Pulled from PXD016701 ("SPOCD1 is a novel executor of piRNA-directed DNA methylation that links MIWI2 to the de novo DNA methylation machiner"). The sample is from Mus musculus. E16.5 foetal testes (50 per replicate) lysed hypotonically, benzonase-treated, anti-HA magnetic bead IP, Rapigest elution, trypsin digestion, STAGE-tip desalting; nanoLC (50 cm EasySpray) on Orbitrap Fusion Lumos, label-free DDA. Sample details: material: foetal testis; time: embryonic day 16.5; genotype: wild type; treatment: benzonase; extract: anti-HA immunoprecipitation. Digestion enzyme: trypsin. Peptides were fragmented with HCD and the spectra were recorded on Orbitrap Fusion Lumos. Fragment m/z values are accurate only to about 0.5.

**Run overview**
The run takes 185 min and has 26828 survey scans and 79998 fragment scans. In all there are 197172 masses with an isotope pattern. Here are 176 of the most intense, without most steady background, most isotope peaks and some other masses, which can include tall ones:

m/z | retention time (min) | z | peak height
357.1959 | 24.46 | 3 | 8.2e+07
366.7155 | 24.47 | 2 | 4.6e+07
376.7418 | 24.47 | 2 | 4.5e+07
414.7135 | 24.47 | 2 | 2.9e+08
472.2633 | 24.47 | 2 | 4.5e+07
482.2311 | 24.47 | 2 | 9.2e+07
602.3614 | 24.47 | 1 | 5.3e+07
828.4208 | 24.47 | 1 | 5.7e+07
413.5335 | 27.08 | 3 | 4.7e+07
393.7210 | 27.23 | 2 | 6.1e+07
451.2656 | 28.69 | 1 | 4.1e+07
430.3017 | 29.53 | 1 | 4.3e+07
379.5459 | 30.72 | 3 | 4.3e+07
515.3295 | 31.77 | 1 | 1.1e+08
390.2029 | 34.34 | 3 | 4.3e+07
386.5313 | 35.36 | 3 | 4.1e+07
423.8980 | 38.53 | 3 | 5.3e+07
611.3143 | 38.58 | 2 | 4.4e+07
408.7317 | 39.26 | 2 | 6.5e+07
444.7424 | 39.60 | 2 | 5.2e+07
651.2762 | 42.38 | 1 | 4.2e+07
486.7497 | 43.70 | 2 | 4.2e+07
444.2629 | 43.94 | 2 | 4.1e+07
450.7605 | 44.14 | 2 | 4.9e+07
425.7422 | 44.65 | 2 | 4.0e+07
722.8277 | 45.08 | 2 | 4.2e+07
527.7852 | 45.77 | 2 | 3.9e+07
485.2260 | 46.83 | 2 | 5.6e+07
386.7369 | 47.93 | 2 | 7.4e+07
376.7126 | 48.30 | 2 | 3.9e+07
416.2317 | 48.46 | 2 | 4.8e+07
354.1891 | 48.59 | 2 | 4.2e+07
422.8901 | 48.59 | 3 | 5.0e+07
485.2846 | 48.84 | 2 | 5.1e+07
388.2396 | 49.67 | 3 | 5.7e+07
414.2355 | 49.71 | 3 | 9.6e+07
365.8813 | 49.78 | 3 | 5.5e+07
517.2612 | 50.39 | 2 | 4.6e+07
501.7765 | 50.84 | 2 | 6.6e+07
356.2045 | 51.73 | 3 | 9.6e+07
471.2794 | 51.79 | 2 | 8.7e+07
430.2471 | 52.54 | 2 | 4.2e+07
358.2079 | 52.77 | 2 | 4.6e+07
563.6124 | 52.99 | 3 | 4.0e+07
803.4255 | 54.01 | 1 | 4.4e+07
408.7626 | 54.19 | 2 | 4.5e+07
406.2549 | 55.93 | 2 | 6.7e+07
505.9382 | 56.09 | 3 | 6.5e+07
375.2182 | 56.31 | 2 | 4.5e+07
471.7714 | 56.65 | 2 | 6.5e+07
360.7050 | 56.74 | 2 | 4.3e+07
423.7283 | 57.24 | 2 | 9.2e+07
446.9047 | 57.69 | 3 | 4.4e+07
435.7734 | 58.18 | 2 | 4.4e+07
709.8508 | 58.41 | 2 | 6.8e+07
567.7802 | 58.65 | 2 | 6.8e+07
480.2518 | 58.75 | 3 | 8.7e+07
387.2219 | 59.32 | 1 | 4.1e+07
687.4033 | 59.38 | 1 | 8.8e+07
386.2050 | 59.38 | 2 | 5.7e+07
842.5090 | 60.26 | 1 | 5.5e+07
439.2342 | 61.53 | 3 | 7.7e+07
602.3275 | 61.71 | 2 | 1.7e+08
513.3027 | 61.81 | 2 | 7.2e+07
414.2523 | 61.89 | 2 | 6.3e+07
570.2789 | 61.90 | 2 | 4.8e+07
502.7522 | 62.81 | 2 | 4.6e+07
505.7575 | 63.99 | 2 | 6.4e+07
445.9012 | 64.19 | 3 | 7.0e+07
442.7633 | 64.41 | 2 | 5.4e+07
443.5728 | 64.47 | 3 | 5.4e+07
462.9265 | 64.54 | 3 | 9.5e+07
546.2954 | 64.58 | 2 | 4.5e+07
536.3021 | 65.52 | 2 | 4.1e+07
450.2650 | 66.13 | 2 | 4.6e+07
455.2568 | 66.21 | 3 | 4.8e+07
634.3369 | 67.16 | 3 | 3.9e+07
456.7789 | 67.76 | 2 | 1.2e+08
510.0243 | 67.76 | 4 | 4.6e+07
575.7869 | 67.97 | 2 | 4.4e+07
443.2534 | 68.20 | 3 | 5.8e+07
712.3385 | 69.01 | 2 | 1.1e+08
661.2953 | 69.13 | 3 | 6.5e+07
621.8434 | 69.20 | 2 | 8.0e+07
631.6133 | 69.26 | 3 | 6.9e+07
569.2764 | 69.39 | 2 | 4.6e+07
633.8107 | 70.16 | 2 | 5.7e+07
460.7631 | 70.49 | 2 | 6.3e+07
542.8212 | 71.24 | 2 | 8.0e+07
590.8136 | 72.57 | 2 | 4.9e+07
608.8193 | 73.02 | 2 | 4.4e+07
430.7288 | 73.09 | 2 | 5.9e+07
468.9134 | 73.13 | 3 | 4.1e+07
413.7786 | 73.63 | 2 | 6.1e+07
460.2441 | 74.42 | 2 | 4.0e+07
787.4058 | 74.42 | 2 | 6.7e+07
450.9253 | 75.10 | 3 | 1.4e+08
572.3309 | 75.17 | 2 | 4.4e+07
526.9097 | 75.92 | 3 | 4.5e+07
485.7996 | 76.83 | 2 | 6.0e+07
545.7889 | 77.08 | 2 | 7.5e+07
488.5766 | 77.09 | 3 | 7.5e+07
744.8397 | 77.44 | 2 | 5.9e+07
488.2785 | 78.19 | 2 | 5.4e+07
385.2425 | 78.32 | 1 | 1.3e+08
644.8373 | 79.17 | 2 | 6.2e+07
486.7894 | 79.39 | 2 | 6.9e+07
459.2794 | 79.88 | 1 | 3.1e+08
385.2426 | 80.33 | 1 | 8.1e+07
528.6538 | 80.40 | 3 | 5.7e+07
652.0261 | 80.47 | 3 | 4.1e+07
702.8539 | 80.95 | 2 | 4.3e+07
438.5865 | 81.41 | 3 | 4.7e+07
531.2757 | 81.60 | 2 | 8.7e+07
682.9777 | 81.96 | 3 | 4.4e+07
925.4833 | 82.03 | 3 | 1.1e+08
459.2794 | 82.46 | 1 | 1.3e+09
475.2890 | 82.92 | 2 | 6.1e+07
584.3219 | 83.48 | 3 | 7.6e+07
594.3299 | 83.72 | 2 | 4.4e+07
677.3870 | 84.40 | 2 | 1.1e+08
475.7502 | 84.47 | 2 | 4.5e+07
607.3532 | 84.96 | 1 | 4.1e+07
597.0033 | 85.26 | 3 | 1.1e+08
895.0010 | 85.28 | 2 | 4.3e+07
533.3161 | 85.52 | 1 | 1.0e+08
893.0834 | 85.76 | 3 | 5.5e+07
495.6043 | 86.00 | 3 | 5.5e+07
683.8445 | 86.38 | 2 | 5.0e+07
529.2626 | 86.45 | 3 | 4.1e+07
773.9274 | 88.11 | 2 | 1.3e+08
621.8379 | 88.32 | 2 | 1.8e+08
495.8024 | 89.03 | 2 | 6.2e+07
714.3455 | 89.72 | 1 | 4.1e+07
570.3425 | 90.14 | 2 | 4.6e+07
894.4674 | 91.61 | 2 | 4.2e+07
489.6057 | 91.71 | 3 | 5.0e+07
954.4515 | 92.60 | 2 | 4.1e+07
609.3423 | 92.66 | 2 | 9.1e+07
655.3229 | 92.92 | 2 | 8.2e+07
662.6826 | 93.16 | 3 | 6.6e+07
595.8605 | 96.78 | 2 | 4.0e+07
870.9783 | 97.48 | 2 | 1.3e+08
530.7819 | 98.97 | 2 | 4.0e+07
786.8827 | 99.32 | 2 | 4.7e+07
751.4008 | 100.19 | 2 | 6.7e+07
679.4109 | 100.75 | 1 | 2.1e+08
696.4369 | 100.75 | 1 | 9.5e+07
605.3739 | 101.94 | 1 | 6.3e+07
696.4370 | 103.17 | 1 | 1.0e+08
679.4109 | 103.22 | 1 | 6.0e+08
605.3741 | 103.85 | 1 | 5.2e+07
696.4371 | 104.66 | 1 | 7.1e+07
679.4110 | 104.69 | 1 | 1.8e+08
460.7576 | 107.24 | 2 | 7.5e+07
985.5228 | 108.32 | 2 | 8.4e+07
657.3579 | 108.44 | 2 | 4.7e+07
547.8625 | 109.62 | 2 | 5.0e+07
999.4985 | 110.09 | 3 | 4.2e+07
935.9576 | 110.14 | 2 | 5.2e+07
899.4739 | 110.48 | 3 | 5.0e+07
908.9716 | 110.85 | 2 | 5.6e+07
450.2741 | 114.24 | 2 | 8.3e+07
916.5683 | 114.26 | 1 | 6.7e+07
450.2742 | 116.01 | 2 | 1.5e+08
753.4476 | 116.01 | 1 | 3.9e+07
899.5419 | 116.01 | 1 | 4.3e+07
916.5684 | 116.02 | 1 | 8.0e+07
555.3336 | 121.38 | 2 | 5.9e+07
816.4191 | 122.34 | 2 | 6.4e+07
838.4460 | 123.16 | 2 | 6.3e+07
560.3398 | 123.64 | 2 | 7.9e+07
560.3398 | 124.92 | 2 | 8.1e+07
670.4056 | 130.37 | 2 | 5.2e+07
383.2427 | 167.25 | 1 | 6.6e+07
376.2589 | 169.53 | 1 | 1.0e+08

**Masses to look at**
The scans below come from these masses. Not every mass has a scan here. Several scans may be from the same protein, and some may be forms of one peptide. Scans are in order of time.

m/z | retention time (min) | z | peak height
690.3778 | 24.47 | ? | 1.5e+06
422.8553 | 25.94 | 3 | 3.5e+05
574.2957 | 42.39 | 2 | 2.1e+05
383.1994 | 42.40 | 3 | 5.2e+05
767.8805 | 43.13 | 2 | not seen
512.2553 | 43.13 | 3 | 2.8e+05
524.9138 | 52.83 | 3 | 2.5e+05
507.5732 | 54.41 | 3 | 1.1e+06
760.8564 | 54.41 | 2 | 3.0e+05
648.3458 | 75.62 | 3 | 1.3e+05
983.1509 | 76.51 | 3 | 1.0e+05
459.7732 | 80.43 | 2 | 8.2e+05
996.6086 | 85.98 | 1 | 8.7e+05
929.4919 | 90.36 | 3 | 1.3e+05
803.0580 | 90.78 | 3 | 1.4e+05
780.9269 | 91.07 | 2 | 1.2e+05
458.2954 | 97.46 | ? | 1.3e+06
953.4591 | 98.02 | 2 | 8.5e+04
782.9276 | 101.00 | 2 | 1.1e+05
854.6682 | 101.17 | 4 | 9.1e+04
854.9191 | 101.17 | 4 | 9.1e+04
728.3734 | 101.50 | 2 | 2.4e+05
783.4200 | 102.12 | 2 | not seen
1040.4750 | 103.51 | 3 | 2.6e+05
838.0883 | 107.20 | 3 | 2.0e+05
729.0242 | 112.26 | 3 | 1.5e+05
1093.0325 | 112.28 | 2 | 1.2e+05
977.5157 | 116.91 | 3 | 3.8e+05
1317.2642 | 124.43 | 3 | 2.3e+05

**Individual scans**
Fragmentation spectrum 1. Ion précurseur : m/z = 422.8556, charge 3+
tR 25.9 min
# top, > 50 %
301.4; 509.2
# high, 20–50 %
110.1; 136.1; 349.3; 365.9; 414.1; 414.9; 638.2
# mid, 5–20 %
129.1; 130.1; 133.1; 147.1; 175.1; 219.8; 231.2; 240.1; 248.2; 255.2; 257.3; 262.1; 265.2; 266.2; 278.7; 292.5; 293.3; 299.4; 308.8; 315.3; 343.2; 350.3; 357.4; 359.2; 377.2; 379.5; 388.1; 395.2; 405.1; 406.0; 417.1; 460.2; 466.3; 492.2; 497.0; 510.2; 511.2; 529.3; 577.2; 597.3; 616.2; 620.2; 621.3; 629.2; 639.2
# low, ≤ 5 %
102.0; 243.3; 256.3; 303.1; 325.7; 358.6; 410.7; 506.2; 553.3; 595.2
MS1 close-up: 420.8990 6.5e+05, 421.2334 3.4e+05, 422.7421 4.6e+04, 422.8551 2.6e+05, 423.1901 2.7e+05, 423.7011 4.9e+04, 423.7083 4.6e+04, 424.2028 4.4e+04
Assignment: HKEAYEC(+57.02)SSR
Match confidence: 99%
Also possible: none in contention
Fragment ions:
175.1 y1+
262.1 y2+
349.3 y3+
509.2 y4+
255.2 y4++
638.2 y5+
395.2 b3+
466.3 b4+
629.2 b5+
315.3 b5++
248.2 b2-H2O+
417.1 p-H2O+++
110.1 H immonium
136.1 Y immonium
350.3 y3+ isotope
510.2 y4+ isotope
639.2 y5+ isotope

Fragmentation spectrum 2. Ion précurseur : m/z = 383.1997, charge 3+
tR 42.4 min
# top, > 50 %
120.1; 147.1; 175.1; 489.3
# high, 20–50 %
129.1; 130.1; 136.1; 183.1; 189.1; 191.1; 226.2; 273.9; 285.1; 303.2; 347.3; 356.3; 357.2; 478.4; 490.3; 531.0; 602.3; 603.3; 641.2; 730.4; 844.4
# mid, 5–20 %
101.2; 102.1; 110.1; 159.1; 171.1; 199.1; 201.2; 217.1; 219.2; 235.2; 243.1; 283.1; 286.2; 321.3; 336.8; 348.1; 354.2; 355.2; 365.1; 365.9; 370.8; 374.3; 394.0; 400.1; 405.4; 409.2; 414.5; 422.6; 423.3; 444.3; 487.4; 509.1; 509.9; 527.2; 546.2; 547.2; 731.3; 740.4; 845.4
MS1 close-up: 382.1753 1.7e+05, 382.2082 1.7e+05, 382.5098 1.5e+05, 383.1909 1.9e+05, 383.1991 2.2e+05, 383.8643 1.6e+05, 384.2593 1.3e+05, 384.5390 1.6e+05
Assignment: SSENQIWKR
Match confidence: 99%
Also possible: none in contention
Fragment ions:
303.2 y2+
489.3 y3+
602.3 y4+
730.4 y5+
365.9 y5++
844.4 y6+
531.0 y8++
546.2 b5+
273.9 b5++
400.1 b4-H2O+
147.1 a2+
175.1 y1+ or b2+
478.4 b8-H2O++ or y7-H2O++
487.4 y7++ or b8++
159.1 W immonium
490.3 y3+ isotope
603.3 y4+ isotope
731.3 y5+ isotope

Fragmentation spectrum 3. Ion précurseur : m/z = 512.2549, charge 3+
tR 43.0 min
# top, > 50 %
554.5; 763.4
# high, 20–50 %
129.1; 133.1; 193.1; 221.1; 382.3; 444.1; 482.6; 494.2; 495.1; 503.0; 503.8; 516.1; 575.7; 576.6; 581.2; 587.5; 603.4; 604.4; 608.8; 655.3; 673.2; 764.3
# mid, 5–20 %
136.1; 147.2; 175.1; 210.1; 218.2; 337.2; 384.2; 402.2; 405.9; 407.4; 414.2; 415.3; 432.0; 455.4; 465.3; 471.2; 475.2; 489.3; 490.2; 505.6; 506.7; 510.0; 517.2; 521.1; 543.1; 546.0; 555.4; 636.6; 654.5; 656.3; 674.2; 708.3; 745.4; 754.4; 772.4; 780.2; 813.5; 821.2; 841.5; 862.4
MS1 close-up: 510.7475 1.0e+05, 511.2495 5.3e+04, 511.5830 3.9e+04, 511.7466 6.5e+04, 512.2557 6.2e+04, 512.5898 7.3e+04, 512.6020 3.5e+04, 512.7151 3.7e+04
Assignment: GTKDSPSVC(+57.02)SNLAAK
Match confidence: 99%
Also possible: none in contention
Fragment ions:
147.2 y1+
218.2 y2+
516.1 y5+
603.4 y6+
763.4 y7+
382.3 y7++
862.4 y8+
432.0 y8++
475.2 y9++
489.3 b5+
673.2 b7+
337.2 b7++
772.4 b8+
129.1 y1-H2O+
471.2 b5-H2O+
384.2 b4-H2O+ or y4-H2O+
402.2 y4+ or b4+
604.4 y6+ isotope
674.2 b7+ isotope
764.3 y7+ isotope

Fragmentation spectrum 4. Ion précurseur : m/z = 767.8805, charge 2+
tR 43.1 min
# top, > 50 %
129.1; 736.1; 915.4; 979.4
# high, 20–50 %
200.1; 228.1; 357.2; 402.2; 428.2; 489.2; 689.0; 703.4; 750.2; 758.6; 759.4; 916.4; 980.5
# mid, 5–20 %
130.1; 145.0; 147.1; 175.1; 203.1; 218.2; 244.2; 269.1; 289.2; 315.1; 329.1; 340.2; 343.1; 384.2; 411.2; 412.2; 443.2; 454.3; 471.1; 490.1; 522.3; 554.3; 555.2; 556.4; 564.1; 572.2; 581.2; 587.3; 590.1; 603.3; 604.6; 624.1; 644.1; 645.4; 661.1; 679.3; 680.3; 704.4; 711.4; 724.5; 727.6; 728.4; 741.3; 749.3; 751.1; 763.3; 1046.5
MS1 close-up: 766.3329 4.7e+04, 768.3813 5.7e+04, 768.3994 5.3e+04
The same neutral mass as scan 3, in a different charge state and at about the same time. The peaks in common include scan 3's b5+, y1+, y2+, y6+ and y7+.
Assignment: GTKDSPSVC(+57.02)SNLAAK
Match confidence: 99%
Also possible: none in contention
Fragment ions:
147.1 y1+
218.2 y2+
289.2 y3+
603.3 y6+
763.3 y7+
1046.5 y10+
689.0 y13++
489.2 b5+
129.1 y1-H2O+
200.1 y2-H2O+
269.1 b3-H2O+
471.1 b5-H2O+
645.4 a7+
384.2 y4-H2O+ or b4-H2O+
402.2 b4+ or y4+
490.1 b5+ isotope

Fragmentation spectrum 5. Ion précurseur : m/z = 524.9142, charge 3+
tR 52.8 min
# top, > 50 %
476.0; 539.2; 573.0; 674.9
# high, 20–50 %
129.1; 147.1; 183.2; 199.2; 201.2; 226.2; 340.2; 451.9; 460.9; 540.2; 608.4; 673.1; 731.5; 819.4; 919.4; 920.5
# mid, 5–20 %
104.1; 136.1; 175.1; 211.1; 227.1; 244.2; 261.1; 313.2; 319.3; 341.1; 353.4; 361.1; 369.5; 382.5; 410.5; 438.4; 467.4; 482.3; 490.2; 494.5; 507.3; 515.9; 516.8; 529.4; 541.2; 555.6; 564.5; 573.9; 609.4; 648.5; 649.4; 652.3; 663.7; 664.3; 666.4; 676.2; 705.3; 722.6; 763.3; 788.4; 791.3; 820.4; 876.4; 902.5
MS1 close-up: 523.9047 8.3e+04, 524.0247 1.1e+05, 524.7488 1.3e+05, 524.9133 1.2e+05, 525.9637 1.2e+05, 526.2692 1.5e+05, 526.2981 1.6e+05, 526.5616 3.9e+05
Assignment: EVEAPQKDADEWR
Match confidence: 99%
Also possible: none in contention
Fragment ions:
175.1 y1+
361.1 y2+
490.2 y3+
676.2 y5+
791.3 y6+
919.4 y7+
573.0 y9++
608.4 y10++
673.1 y11++
722.6 y12++
211.1 b2-H2O+
340.2 b3-H2O+
201.2 a2+

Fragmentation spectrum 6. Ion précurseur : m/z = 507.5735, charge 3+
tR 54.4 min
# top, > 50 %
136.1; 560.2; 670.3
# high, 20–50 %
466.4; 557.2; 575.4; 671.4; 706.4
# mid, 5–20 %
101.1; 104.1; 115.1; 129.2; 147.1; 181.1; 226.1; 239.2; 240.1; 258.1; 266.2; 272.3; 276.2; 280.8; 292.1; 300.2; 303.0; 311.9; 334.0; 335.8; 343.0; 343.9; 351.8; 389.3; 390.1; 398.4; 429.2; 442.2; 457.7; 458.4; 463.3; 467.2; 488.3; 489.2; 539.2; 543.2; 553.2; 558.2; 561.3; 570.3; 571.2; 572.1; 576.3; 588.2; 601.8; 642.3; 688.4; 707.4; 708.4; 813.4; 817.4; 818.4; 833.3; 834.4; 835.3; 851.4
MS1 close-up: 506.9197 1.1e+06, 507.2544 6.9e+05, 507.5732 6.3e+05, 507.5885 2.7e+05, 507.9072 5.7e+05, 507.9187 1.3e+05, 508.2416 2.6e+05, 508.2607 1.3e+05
Assignment: HQGSFIYQPC(+57.02)QR
Match confidence: 99%
Also possible: none in contention
Fragment ions:
463.3 y3+
560.2 y4+
280.8 y4++
688.4 y5+
851.4 y6+
266.2 b2+
557.2 b5+
335.8 b6++
833.3 b7+
543.2 y4-NH3+
834.4 y6-NH3+
539.2 b5-H2O+
670.3 b6+ or y5-H2O+
136.1 Y immonium
558.2 b5+ isotope
561.3 y4+ isotope
835.3 y6-NH3+ isotope

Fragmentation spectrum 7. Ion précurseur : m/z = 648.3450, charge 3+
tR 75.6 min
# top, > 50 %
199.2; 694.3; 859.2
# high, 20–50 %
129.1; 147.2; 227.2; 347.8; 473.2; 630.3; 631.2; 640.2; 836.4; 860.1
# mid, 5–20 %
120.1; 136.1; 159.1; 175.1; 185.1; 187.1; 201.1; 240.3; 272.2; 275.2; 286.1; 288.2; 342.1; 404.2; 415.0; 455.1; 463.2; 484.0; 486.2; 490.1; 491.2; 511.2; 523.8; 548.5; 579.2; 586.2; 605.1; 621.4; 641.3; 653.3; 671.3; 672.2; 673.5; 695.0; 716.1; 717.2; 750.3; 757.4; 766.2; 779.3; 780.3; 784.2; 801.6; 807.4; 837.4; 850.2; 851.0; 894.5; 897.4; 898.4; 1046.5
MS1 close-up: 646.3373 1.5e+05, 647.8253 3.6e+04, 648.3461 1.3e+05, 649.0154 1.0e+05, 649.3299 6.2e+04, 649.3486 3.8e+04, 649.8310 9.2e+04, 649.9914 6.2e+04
Assignment: IIDAVEKQPLSSNMIER
Match confidence: 99%
Also possible: none in contention
Fragment ions:
175.1 y1+
836.4 y7+
1046.5 y9+
523.8 y9++
766.2 y13++
801.6 y14++
859.2 y15++
227.2 b2+
342.1 b3+
897.4 b8+
286.1 y2-H2O+
199.2 a2+
837.4 y7+ isotope
898.4 b8+ isotope

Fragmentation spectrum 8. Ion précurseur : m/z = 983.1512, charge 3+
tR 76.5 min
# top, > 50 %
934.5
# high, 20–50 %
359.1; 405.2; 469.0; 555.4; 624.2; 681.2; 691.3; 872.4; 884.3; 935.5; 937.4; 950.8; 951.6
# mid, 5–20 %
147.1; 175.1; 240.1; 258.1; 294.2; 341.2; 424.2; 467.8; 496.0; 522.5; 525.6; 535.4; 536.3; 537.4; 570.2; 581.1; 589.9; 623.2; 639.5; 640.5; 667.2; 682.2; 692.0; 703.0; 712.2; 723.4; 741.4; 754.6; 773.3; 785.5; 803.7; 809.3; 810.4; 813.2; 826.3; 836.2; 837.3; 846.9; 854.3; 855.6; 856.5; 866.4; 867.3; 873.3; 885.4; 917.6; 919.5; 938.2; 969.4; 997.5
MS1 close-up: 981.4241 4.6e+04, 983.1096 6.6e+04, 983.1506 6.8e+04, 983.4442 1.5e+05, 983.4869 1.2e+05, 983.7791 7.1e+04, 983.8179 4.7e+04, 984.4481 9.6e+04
Assignment: EAVDRELALGPSAQEPSAGPSGSGEPVPSR
Match confidence: 90%
Also possible: none in contention
Fragment ions:
175.1 y1+
359.1 y3+
555.4 y5+
741.4 y7+
535.4 y11++
691.3 y15++
855.6 y18++
813.2 b7+
884.3 b8+
997.5 b9+
667.2 y6-NH3+
866.4 b8-H2O+

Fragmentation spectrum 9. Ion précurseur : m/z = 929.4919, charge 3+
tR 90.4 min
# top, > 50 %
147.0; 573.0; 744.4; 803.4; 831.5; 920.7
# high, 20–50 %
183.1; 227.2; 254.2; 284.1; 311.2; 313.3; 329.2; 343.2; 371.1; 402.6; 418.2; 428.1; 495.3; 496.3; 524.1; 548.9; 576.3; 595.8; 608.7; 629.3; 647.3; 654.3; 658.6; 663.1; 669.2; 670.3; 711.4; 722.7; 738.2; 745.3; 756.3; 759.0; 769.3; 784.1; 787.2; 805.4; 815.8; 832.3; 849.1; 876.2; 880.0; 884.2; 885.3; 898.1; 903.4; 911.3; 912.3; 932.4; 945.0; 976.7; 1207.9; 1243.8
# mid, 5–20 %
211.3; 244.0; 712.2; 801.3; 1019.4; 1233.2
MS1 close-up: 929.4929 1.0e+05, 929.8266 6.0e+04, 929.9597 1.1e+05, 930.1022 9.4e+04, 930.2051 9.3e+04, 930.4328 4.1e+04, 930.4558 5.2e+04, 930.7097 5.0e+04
Assignment: ISAVAVQSVNAGTGSPLITSTSPASASSPK isolated at M+1
Match confidence: 90%
Also possible: none in contention
Fragment ions:
147.0 y1+
244.0 y2+
418.2 y4+
576.3 y6+
647.3 y7+
744.4 y8+
831.5 y9+
932.4 y10+
1019.4 y11+
722.7 y15++
371.1 b4+
756.3 b8+
884.2 b19++
629.3 y7-H2O+
183.1 b2-H2O+
254.2 b3-H2O+
711.4 b16-H2O++
343.2 a4+
745.3 y8+ isotope

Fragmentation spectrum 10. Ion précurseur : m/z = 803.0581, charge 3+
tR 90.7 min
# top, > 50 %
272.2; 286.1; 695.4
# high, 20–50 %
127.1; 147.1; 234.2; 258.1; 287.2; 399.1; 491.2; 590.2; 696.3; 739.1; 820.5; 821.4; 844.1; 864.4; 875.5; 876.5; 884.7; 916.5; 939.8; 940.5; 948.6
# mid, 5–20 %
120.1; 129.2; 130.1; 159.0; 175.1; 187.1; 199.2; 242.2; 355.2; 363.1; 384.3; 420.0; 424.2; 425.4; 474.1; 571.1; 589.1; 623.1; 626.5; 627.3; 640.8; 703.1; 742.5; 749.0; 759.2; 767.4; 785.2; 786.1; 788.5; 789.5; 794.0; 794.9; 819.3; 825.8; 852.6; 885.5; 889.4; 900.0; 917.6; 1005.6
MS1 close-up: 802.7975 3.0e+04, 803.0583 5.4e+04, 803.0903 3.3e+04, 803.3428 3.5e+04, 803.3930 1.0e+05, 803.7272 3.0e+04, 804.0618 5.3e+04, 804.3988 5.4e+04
Assignment: VWLLQQYSGM(+15.99)THEDIVQESK
Match confidence: 99%
Also possible: none in contention
Fragment ions:
147.1 y1+
234.2 y2+
363.1 y3+
491.2 y4+
590.2 y5+
695.4 y12++
739.1 y13++
820.5 y14++
884.7 y15++
948.6 y16++
286.1 b2+
399.1 b3+
258.1 a2+
474.1 y4-NH3+ or y8++
159.0 W immonium

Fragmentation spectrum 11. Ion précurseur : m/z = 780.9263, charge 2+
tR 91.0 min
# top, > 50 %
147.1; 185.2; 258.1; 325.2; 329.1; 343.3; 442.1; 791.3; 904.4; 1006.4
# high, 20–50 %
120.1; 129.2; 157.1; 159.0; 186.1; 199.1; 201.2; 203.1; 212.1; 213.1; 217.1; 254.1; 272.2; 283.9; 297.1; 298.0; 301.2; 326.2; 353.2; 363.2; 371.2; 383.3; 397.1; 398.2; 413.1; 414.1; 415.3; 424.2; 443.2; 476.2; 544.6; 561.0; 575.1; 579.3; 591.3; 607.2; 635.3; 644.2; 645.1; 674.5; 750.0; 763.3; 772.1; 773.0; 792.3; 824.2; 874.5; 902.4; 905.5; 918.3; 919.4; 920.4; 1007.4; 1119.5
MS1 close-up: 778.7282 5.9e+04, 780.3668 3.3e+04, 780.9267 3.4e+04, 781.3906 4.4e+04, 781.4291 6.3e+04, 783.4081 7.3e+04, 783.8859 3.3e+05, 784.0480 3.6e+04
Assignment: LASAVLSQSLDLSEK
Match confidence: 99%
Also possible: none in contention
Fragment ions:
147.1 y1+
363.2 y3+
476.2 y4+
591.3 y5+
791.3 y7+
919.4 y8+
1006.4 y9+
1119.5 y10+
185.2 b2+
272.2 b3+
343.3 b4+
442.1 b5+
129.2 y1-H2O+
902.4 y8-NH3+
254.1 b3-H2O+
325.2 b4-H2O+
424.2 b5-H2O+
157.1 a2+
772.1 p-H2O++
792.3 y7+ isotope
920.4 y8+ isotope
1007.4 y9+ isotope

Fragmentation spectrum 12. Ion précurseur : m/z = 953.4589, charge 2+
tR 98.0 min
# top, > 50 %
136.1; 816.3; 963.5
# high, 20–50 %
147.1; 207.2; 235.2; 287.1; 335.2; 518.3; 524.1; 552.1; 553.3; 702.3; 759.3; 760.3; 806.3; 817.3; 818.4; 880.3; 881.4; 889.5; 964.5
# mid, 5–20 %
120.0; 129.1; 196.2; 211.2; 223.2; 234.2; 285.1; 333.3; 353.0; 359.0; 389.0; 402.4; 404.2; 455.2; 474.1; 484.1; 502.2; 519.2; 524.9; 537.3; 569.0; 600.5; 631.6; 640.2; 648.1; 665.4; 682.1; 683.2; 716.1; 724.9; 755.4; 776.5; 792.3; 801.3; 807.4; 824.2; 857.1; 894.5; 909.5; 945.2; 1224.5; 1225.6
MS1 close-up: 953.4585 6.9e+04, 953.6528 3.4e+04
Assignment: AYYGNINFFGGPSNASVK
Match confidence: 99%
Also possible: none in contention
Fragment ions:
147.1 y1+
333.3 y3+
404.2 y4+
518.3 y5+
702.3 y7+
759.3 y8+
816.3 y9+
963.5 y10+
1224.5 y12+
235.2 b2+
455.2 b4+
569.0 b5+
682.1 b6+
129.1 y1-H2O+
552.1 b5-NH3+
665.4 b6-NH3+
207.2 a2+
120.0 F immonium
136.1 Y immonium
760.3 y8+ isotope
817.3 y9+ isotope
964.5 y10+ isotope
1225.6 y12+ isotope

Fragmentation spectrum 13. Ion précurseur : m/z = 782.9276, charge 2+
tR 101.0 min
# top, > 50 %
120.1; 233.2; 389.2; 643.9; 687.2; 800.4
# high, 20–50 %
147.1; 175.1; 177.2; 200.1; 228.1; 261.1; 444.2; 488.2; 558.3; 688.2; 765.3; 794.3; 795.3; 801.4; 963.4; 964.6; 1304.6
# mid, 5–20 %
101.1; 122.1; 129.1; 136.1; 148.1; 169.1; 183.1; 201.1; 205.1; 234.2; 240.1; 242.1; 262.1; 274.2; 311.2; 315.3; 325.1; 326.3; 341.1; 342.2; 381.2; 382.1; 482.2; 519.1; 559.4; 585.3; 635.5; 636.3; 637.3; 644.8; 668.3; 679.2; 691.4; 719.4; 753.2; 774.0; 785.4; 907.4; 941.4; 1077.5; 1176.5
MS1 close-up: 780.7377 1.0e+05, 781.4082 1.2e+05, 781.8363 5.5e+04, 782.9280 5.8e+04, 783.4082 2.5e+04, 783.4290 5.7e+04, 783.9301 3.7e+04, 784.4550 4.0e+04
Assignment: FIQVNYLENGIVR
Match confidence: 99%
Also possible: none in contention
Fragment ions:
175.1 y1+
274.2 y2+
444.2 y4+
558.3 y5+
687.2 y6+
800.4 y7+
963.4 y8+
482.2 y8++
1077.5 y9+
1176.5 y10+
1304.6 y11+
261.1 b2+
389.2 b3+
488.2 b4+
765.3 b6+
643.9 y11-H2O++
585.3 b5-NH3+
233.2 a2+
774.0 p-H2O++
136.1 Y immonium
559.4 y5+ isotope
688.2 y6+ isotope
801.4 y7+ isotope
964.6 y8+ isotope

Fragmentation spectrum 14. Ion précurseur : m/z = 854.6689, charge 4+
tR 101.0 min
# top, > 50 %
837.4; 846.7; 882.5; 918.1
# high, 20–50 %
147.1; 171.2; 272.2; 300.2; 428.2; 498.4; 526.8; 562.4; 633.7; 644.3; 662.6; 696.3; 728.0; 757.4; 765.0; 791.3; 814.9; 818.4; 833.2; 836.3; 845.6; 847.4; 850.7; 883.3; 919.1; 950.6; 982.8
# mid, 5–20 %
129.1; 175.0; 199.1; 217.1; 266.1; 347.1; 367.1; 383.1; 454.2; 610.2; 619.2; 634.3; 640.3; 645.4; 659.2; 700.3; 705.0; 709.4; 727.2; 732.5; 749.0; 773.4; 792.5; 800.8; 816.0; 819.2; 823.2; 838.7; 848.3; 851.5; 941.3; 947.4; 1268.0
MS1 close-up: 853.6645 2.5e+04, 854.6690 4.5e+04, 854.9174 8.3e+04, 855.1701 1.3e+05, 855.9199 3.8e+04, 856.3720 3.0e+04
Assignment: TPVVQDLELGALSEEAAGGDEDREKEILM(+15.99)ER
Match confidence: 90%
Also possible: none in contention
Fragment ions:
175.0 y1+
732.5 y11++
918.1 y16++
982.8 y17++
1268.0 y23++
845.6 y23+++
199.1 b2+
640.3 b6+
562.4 b11++
662.6 b13++
791.3 b15++
171.2 a2+
882.5 b8+ or y15++

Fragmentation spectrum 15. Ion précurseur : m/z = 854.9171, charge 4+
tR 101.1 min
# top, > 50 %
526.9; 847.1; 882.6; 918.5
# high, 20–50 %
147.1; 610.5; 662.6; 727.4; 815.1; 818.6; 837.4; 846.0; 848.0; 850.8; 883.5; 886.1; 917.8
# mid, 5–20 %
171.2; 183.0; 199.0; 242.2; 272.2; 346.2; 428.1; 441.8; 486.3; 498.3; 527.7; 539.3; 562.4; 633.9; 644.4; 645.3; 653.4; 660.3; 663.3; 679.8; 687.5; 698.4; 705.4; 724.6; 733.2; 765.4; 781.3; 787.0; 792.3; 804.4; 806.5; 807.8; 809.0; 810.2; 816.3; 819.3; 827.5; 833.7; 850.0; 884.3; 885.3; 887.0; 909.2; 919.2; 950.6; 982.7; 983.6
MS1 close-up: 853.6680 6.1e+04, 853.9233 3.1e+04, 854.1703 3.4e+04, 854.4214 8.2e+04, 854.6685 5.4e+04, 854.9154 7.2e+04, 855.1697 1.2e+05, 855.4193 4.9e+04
Assignment: TPVVQDLELGALSEEAAGGDEDREKEILM(+15.99)ER isolated at M+1
Match confidence: 25%
Also possible: TPVVQ(+0.98)DLELGALSEEAAGGDEDREKEILM(+15.99)ER (15%)
Fragment ions (top candidate):
806.5 y6+
847.1 y14++
917.8 y16++
982.7 y17++
199.0 b2+
526.9 b10++
171.2 a2+
882.6 y15++ or b8+

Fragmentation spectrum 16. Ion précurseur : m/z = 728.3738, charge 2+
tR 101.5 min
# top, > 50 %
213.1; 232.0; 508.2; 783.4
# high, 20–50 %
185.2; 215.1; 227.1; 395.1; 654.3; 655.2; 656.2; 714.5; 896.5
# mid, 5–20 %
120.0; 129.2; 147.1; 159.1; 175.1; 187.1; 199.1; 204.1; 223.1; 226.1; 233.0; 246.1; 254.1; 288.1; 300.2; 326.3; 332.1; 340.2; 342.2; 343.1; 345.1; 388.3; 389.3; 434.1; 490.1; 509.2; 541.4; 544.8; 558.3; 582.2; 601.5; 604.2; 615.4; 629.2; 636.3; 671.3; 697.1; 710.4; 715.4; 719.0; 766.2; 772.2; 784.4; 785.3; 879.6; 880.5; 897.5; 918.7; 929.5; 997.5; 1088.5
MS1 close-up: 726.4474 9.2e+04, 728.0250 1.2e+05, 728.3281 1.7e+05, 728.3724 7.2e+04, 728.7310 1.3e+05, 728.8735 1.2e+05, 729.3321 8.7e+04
Assignment: AC(+57.02)INTLQFLYGR
Match confidence: 98%
Also possible: none in contention
Fragment ions:
175.1 y1+
395.1 y3+
508.2 y4+
655.2 y5+
783.4 y6+
896.5 y7+
997.5 y8+
345.1 b3+
232.0 y2+ or b2+
120.0 F immonium
509.2 y4+ isotope
784.4 y6+ isotope
897.5 y7+ isotope

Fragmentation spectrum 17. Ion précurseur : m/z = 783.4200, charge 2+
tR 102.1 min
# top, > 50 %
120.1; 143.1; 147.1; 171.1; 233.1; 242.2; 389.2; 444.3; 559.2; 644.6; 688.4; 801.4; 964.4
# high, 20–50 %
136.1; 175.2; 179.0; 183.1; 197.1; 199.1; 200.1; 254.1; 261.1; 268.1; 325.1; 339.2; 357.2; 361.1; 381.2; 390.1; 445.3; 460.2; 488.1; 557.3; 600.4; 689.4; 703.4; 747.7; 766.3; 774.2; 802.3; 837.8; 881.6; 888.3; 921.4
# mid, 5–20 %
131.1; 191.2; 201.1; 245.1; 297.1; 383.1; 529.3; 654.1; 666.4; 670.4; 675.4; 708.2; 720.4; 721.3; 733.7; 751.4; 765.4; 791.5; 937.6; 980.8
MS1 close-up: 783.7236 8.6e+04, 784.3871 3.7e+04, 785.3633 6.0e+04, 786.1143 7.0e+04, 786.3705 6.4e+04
Compared with scan 13, the neutral mass is about 0.98 Da heavier. The peaks in common include that scan's b2+, b3+, b4+, b6+, y1+ and y4+.
Assignment: FIQVNYLEN(+0.98)GIVR
Match confidence: 95%
Also possible: none in contention
Fragment ions:
175.2 y1+
444.3 y4+
559.2 y5+
688.4 y6+
801.4 y7+
964.4 y8+
261.1 b2+
389.2 b3+
488.1 b4+
765.4 b6+
233.1 a2+
361.1 a3+
460.2 a4+
774.2 p-H2O++
136.1 Y immonium
390.1 b3+ isotope
445.3 y4+ isotope
689.4 y6+ isotope
802.3 y7+ isotope

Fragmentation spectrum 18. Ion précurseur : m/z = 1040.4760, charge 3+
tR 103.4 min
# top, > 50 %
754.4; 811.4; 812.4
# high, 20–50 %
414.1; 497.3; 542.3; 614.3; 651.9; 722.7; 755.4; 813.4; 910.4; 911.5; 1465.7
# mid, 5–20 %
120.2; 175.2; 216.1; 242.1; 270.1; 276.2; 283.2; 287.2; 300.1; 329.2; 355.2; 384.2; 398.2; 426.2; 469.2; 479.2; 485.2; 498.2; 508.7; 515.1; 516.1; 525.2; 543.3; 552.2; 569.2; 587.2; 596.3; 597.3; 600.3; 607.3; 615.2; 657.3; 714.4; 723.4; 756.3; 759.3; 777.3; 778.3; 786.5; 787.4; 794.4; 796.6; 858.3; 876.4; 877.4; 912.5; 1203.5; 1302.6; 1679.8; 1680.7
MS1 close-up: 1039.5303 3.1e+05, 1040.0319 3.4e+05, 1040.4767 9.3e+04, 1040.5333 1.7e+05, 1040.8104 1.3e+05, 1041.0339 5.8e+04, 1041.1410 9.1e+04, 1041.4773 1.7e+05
Assignment: TSEPEEEDVSQAILFPATGATC(+57.02)EDQPAAR
Match confidence: 90%
Also possible: none in contention
Fragment ions:
175.2 y1+
414.1 y4+
542.3 y5+
657.3 y6+
329.2 y6++
786.5 y7+
722.7 y14++
796.6 y15++
1302.6 b12+
525.2 y5-NH3+
787.4 y15-H2O++
1203.5 a11+
300.1 b3-H2O+ or y3-NH3+
120.2 F immonium

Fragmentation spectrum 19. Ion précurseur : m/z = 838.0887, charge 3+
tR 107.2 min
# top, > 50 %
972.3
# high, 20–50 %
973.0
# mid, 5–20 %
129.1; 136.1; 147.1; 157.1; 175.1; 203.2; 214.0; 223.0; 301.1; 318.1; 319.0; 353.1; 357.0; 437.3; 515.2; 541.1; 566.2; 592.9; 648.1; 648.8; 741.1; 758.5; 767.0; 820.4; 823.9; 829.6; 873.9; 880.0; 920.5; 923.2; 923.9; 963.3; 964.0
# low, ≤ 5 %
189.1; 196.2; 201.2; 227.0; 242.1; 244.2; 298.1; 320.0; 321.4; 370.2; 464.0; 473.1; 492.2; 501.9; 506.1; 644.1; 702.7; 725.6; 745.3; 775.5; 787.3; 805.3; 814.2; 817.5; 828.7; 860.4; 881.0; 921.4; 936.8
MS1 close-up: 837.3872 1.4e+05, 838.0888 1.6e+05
Assignment: none found

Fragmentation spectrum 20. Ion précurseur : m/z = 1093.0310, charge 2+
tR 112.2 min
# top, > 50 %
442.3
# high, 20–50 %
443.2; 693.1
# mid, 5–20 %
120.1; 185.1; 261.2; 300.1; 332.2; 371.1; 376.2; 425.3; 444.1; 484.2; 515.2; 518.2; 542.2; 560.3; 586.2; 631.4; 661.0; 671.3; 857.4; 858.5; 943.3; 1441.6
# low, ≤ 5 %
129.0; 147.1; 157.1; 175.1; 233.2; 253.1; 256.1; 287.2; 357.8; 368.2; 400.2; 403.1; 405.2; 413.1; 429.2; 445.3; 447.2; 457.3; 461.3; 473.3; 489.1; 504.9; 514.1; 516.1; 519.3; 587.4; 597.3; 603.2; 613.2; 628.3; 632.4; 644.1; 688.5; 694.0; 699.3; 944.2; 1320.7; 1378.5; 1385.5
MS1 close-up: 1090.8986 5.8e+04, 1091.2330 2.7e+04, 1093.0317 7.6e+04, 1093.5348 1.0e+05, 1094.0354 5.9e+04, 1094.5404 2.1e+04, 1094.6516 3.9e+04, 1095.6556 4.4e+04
Assignment: ALFLDALGPPAM(+15.99)DGEGGDPGIR
Match confidence: 99%
Also possible: none in contention
Fragment ions:
175.1 y1+
442.3 y4+
671.3 y7+
857.4 y9+
693.1 y14++
1441.6 y15+
185.1 b2+
332.2 b3+
445.3 b4+
560.3 b5+
631.4 b6+
1385.5 b14+
425.3 y4-NH3+
597.3 y6-NH3+
542.2 b5-H2O+
120.1 F immonium
443.2 y4+ isotope
632.4 b6+ isotope
858.5 y9+ isotope

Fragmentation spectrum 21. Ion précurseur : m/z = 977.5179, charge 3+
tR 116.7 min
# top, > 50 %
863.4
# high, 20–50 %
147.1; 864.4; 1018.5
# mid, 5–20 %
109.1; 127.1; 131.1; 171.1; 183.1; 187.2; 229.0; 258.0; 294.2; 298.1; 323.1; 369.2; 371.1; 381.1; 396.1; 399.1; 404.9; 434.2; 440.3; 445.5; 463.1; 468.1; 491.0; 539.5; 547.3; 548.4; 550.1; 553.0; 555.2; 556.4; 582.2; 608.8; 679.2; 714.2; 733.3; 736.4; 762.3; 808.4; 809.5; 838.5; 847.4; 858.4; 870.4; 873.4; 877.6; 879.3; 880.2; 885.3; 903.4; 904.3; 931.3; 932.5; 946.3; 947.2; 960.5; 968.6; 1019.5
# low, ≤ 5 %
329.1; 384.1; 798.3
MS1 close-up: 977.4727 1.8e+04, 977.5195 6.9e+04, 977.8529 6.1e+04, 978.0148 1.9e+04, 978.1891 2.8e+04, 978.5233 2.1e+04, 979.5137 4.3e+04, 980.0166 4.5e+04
Assignment: GAVEGPPAPALPC(+57.02)PISPTLSPLPEAAAPPR
Match confidence: 90%
Also possible: none in contention
Fragment ions:
369.2 y3+
440.3 y4+
582.2 y6+
808.4 y8+
404.9 y8++
1018.5 y10+
679.2 b8+
847.4 b10+
960.5 b11+
903.4 y9-H2O+
396.1 b5-H2O+
329.1 a4+
932.5 a11+
809.5 y8+ isotope
904.3 y9-H2O+ isotope
1019.5 y10+ isotope

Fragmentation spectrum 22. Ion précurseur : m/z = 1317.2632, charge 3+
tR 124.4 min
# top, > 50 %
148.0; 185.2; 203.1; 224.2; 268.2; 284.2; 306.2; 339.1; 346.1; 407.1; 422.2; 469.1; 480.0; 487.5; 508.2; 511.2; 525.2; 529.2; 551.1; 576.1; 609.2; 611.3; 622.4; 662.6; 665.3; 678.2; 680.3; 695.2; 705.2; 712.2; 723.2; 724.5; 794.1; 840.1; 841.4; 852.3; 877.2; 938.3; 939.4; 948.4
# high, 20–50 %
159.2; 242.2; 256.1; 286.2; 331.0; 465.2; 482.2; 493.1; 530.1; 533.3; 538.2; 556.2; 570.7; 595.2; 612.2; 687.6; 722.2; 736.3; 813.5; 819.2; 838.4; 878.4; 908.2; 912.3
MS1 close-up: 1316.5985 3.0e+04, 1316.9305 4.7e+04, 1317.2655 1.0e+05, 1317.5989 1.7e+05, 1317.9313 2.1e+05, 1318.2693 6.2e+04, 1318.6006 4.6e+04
Assignment: DDDFGKYNFLLQEDGDTTGATPDAPVAATATAATTTTGE isolated at M+1
Match confidence: 85%
Also possible: none in contention
Fragment ions:
148.0 y1+
306.2 y3+
407.1 y4+
508.2 y5+
609.2 y6+
680.3 y7+
852.3 y9+
346.1 b3+
493.1 b4+
678.2 b6+
841.4 b7+
203.1 a2+

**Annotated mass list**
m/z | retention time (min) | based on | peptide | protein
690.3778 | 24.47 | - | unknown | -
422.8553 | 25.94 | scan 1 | HKEAYEC(+57.02)SSR | Zc3h7b
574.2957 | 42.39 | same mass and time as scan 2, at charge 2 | SSENQIWKR | Zc3h7b
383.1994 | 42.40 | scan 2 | SSENQIWKR | Zc3h7b
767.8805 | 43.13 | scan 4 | GTKDSPSVC(+57.02)SNLAAK | Zc3h7b
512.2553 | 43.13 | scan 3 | GTKDSPSVC(+57.02)SNLAAK | Zc3h7b
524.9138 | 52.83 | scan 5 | EVEAPQKDADEWR | Chtf18
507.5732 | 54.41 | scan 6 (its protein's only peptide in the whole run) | HQGSFIYQPC(+57.02)QR | Tp53inp2 (rests on one peptide)
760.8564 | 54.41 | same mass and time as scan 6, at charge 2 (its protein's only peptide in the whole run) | HQGSFIYQPC(+57.02)QR | Tp53inp2 (rests on one peptide)
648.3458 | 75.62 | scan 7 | IIDAVEKQPLSSNMIER | Pole2
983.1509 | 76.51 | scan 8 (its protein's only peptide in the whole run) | EAVDRELALGPSAQEPSAGPSGSGEPVPSR | Neil2 (rests on one peptide)
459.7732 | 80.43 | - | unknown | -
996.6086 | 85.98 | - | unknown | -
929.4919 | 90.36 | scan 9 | ISAVAVQSVNAGTGSPLITSTSPASASSPK isolated at M+1 | Elf2 (or a close relative)
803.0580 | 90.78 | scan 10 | VWLLQQYSGM(+15.99)THEDIVQESK | Zc3h7b
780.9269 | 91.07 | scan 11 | LASAVLSQSLDLSEK | Myo9b
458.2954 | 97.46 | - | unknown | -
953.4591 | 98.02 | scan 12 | AYYGNINFFGGPSNASVK | Pole2
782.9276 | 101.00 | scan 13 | FIQVNYLENGIVR | Myo9b
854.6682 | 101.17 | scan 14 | TPVVQDLELGALSEEAAGGDEDREKEILM(+15.99)ER | Myo9b
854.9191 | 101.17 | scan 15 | TPVVQDLELGALSEEAAGGDEDREKEILM(+15.99)ER isolated at M+1 (only a guess) | Myo9b, if the peptide is right
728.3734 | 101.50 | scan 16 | AC(+57.02)INTLQFLYGR | Chtf18
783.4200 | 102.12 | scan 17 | FIQVNYLEN(+0.98)GIVR | Myo9b
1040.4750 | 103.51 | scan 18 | TSEPEEEDVSQAILFPATGATC(+57.02)EDQPAAR | Inha
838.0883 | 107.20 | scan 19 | unknown | -
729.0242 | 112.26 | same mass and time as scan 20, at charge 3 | ALFLDALGPPAM(+15.99)DGEGGDPGIR | Inha
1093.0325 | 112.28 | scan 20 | ALFLDALGPPAM(+15.99)DGEGGDPGIR | Inha
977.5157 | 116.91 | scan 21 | GAVEGPPAPALPC(+57.02)PISPTLSPLPEAAAPPR | Myo9b
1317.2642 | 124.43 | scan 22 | DDDFGKYNFLLQEDGDTTGATPDAPVAATATAATTTTGE isolated at M+1 | Zc3h7b

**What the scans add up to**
- Scans 1, 2, 3, 4, 10 and 22: 5 peptides of Zinc finger CCCH type containing 7B (Zc3h7b, F8VPP8). These scans cover residues 132-141, 461-469, 569-583, 643-662 and 944-982 of its 982 residues.
- Scans 5 and 16: 2 peptides of Chromosome transmission fidelity protein 18 homolog (Chtf18, Q8BIW9). These scans cover residues 545-556 and 925-937 of its 969 residues.
- Scans 7 and 12: 2 peptides of DNA polymerase epsilon subunit 2 (Pole2, O54956). These scans cover residues 48-64 and 253-270 of its 527 residues.
- Scans 11, 13, 14, 17 and 21: 4 peptides of Unconventional myosin-IXb (Myo9b, Q9QY06). These scans cover residues 299-311, 1294-1308, 1896-1926 and 1973-2002 of its 2114 residues. Scan 15 may belong here too.
- Scans 18 and 20: 2 peptides of Inhibin alpha chain (Inha, Q04997). These scans cover residues 37-58 and 73-101 of its 366 residues.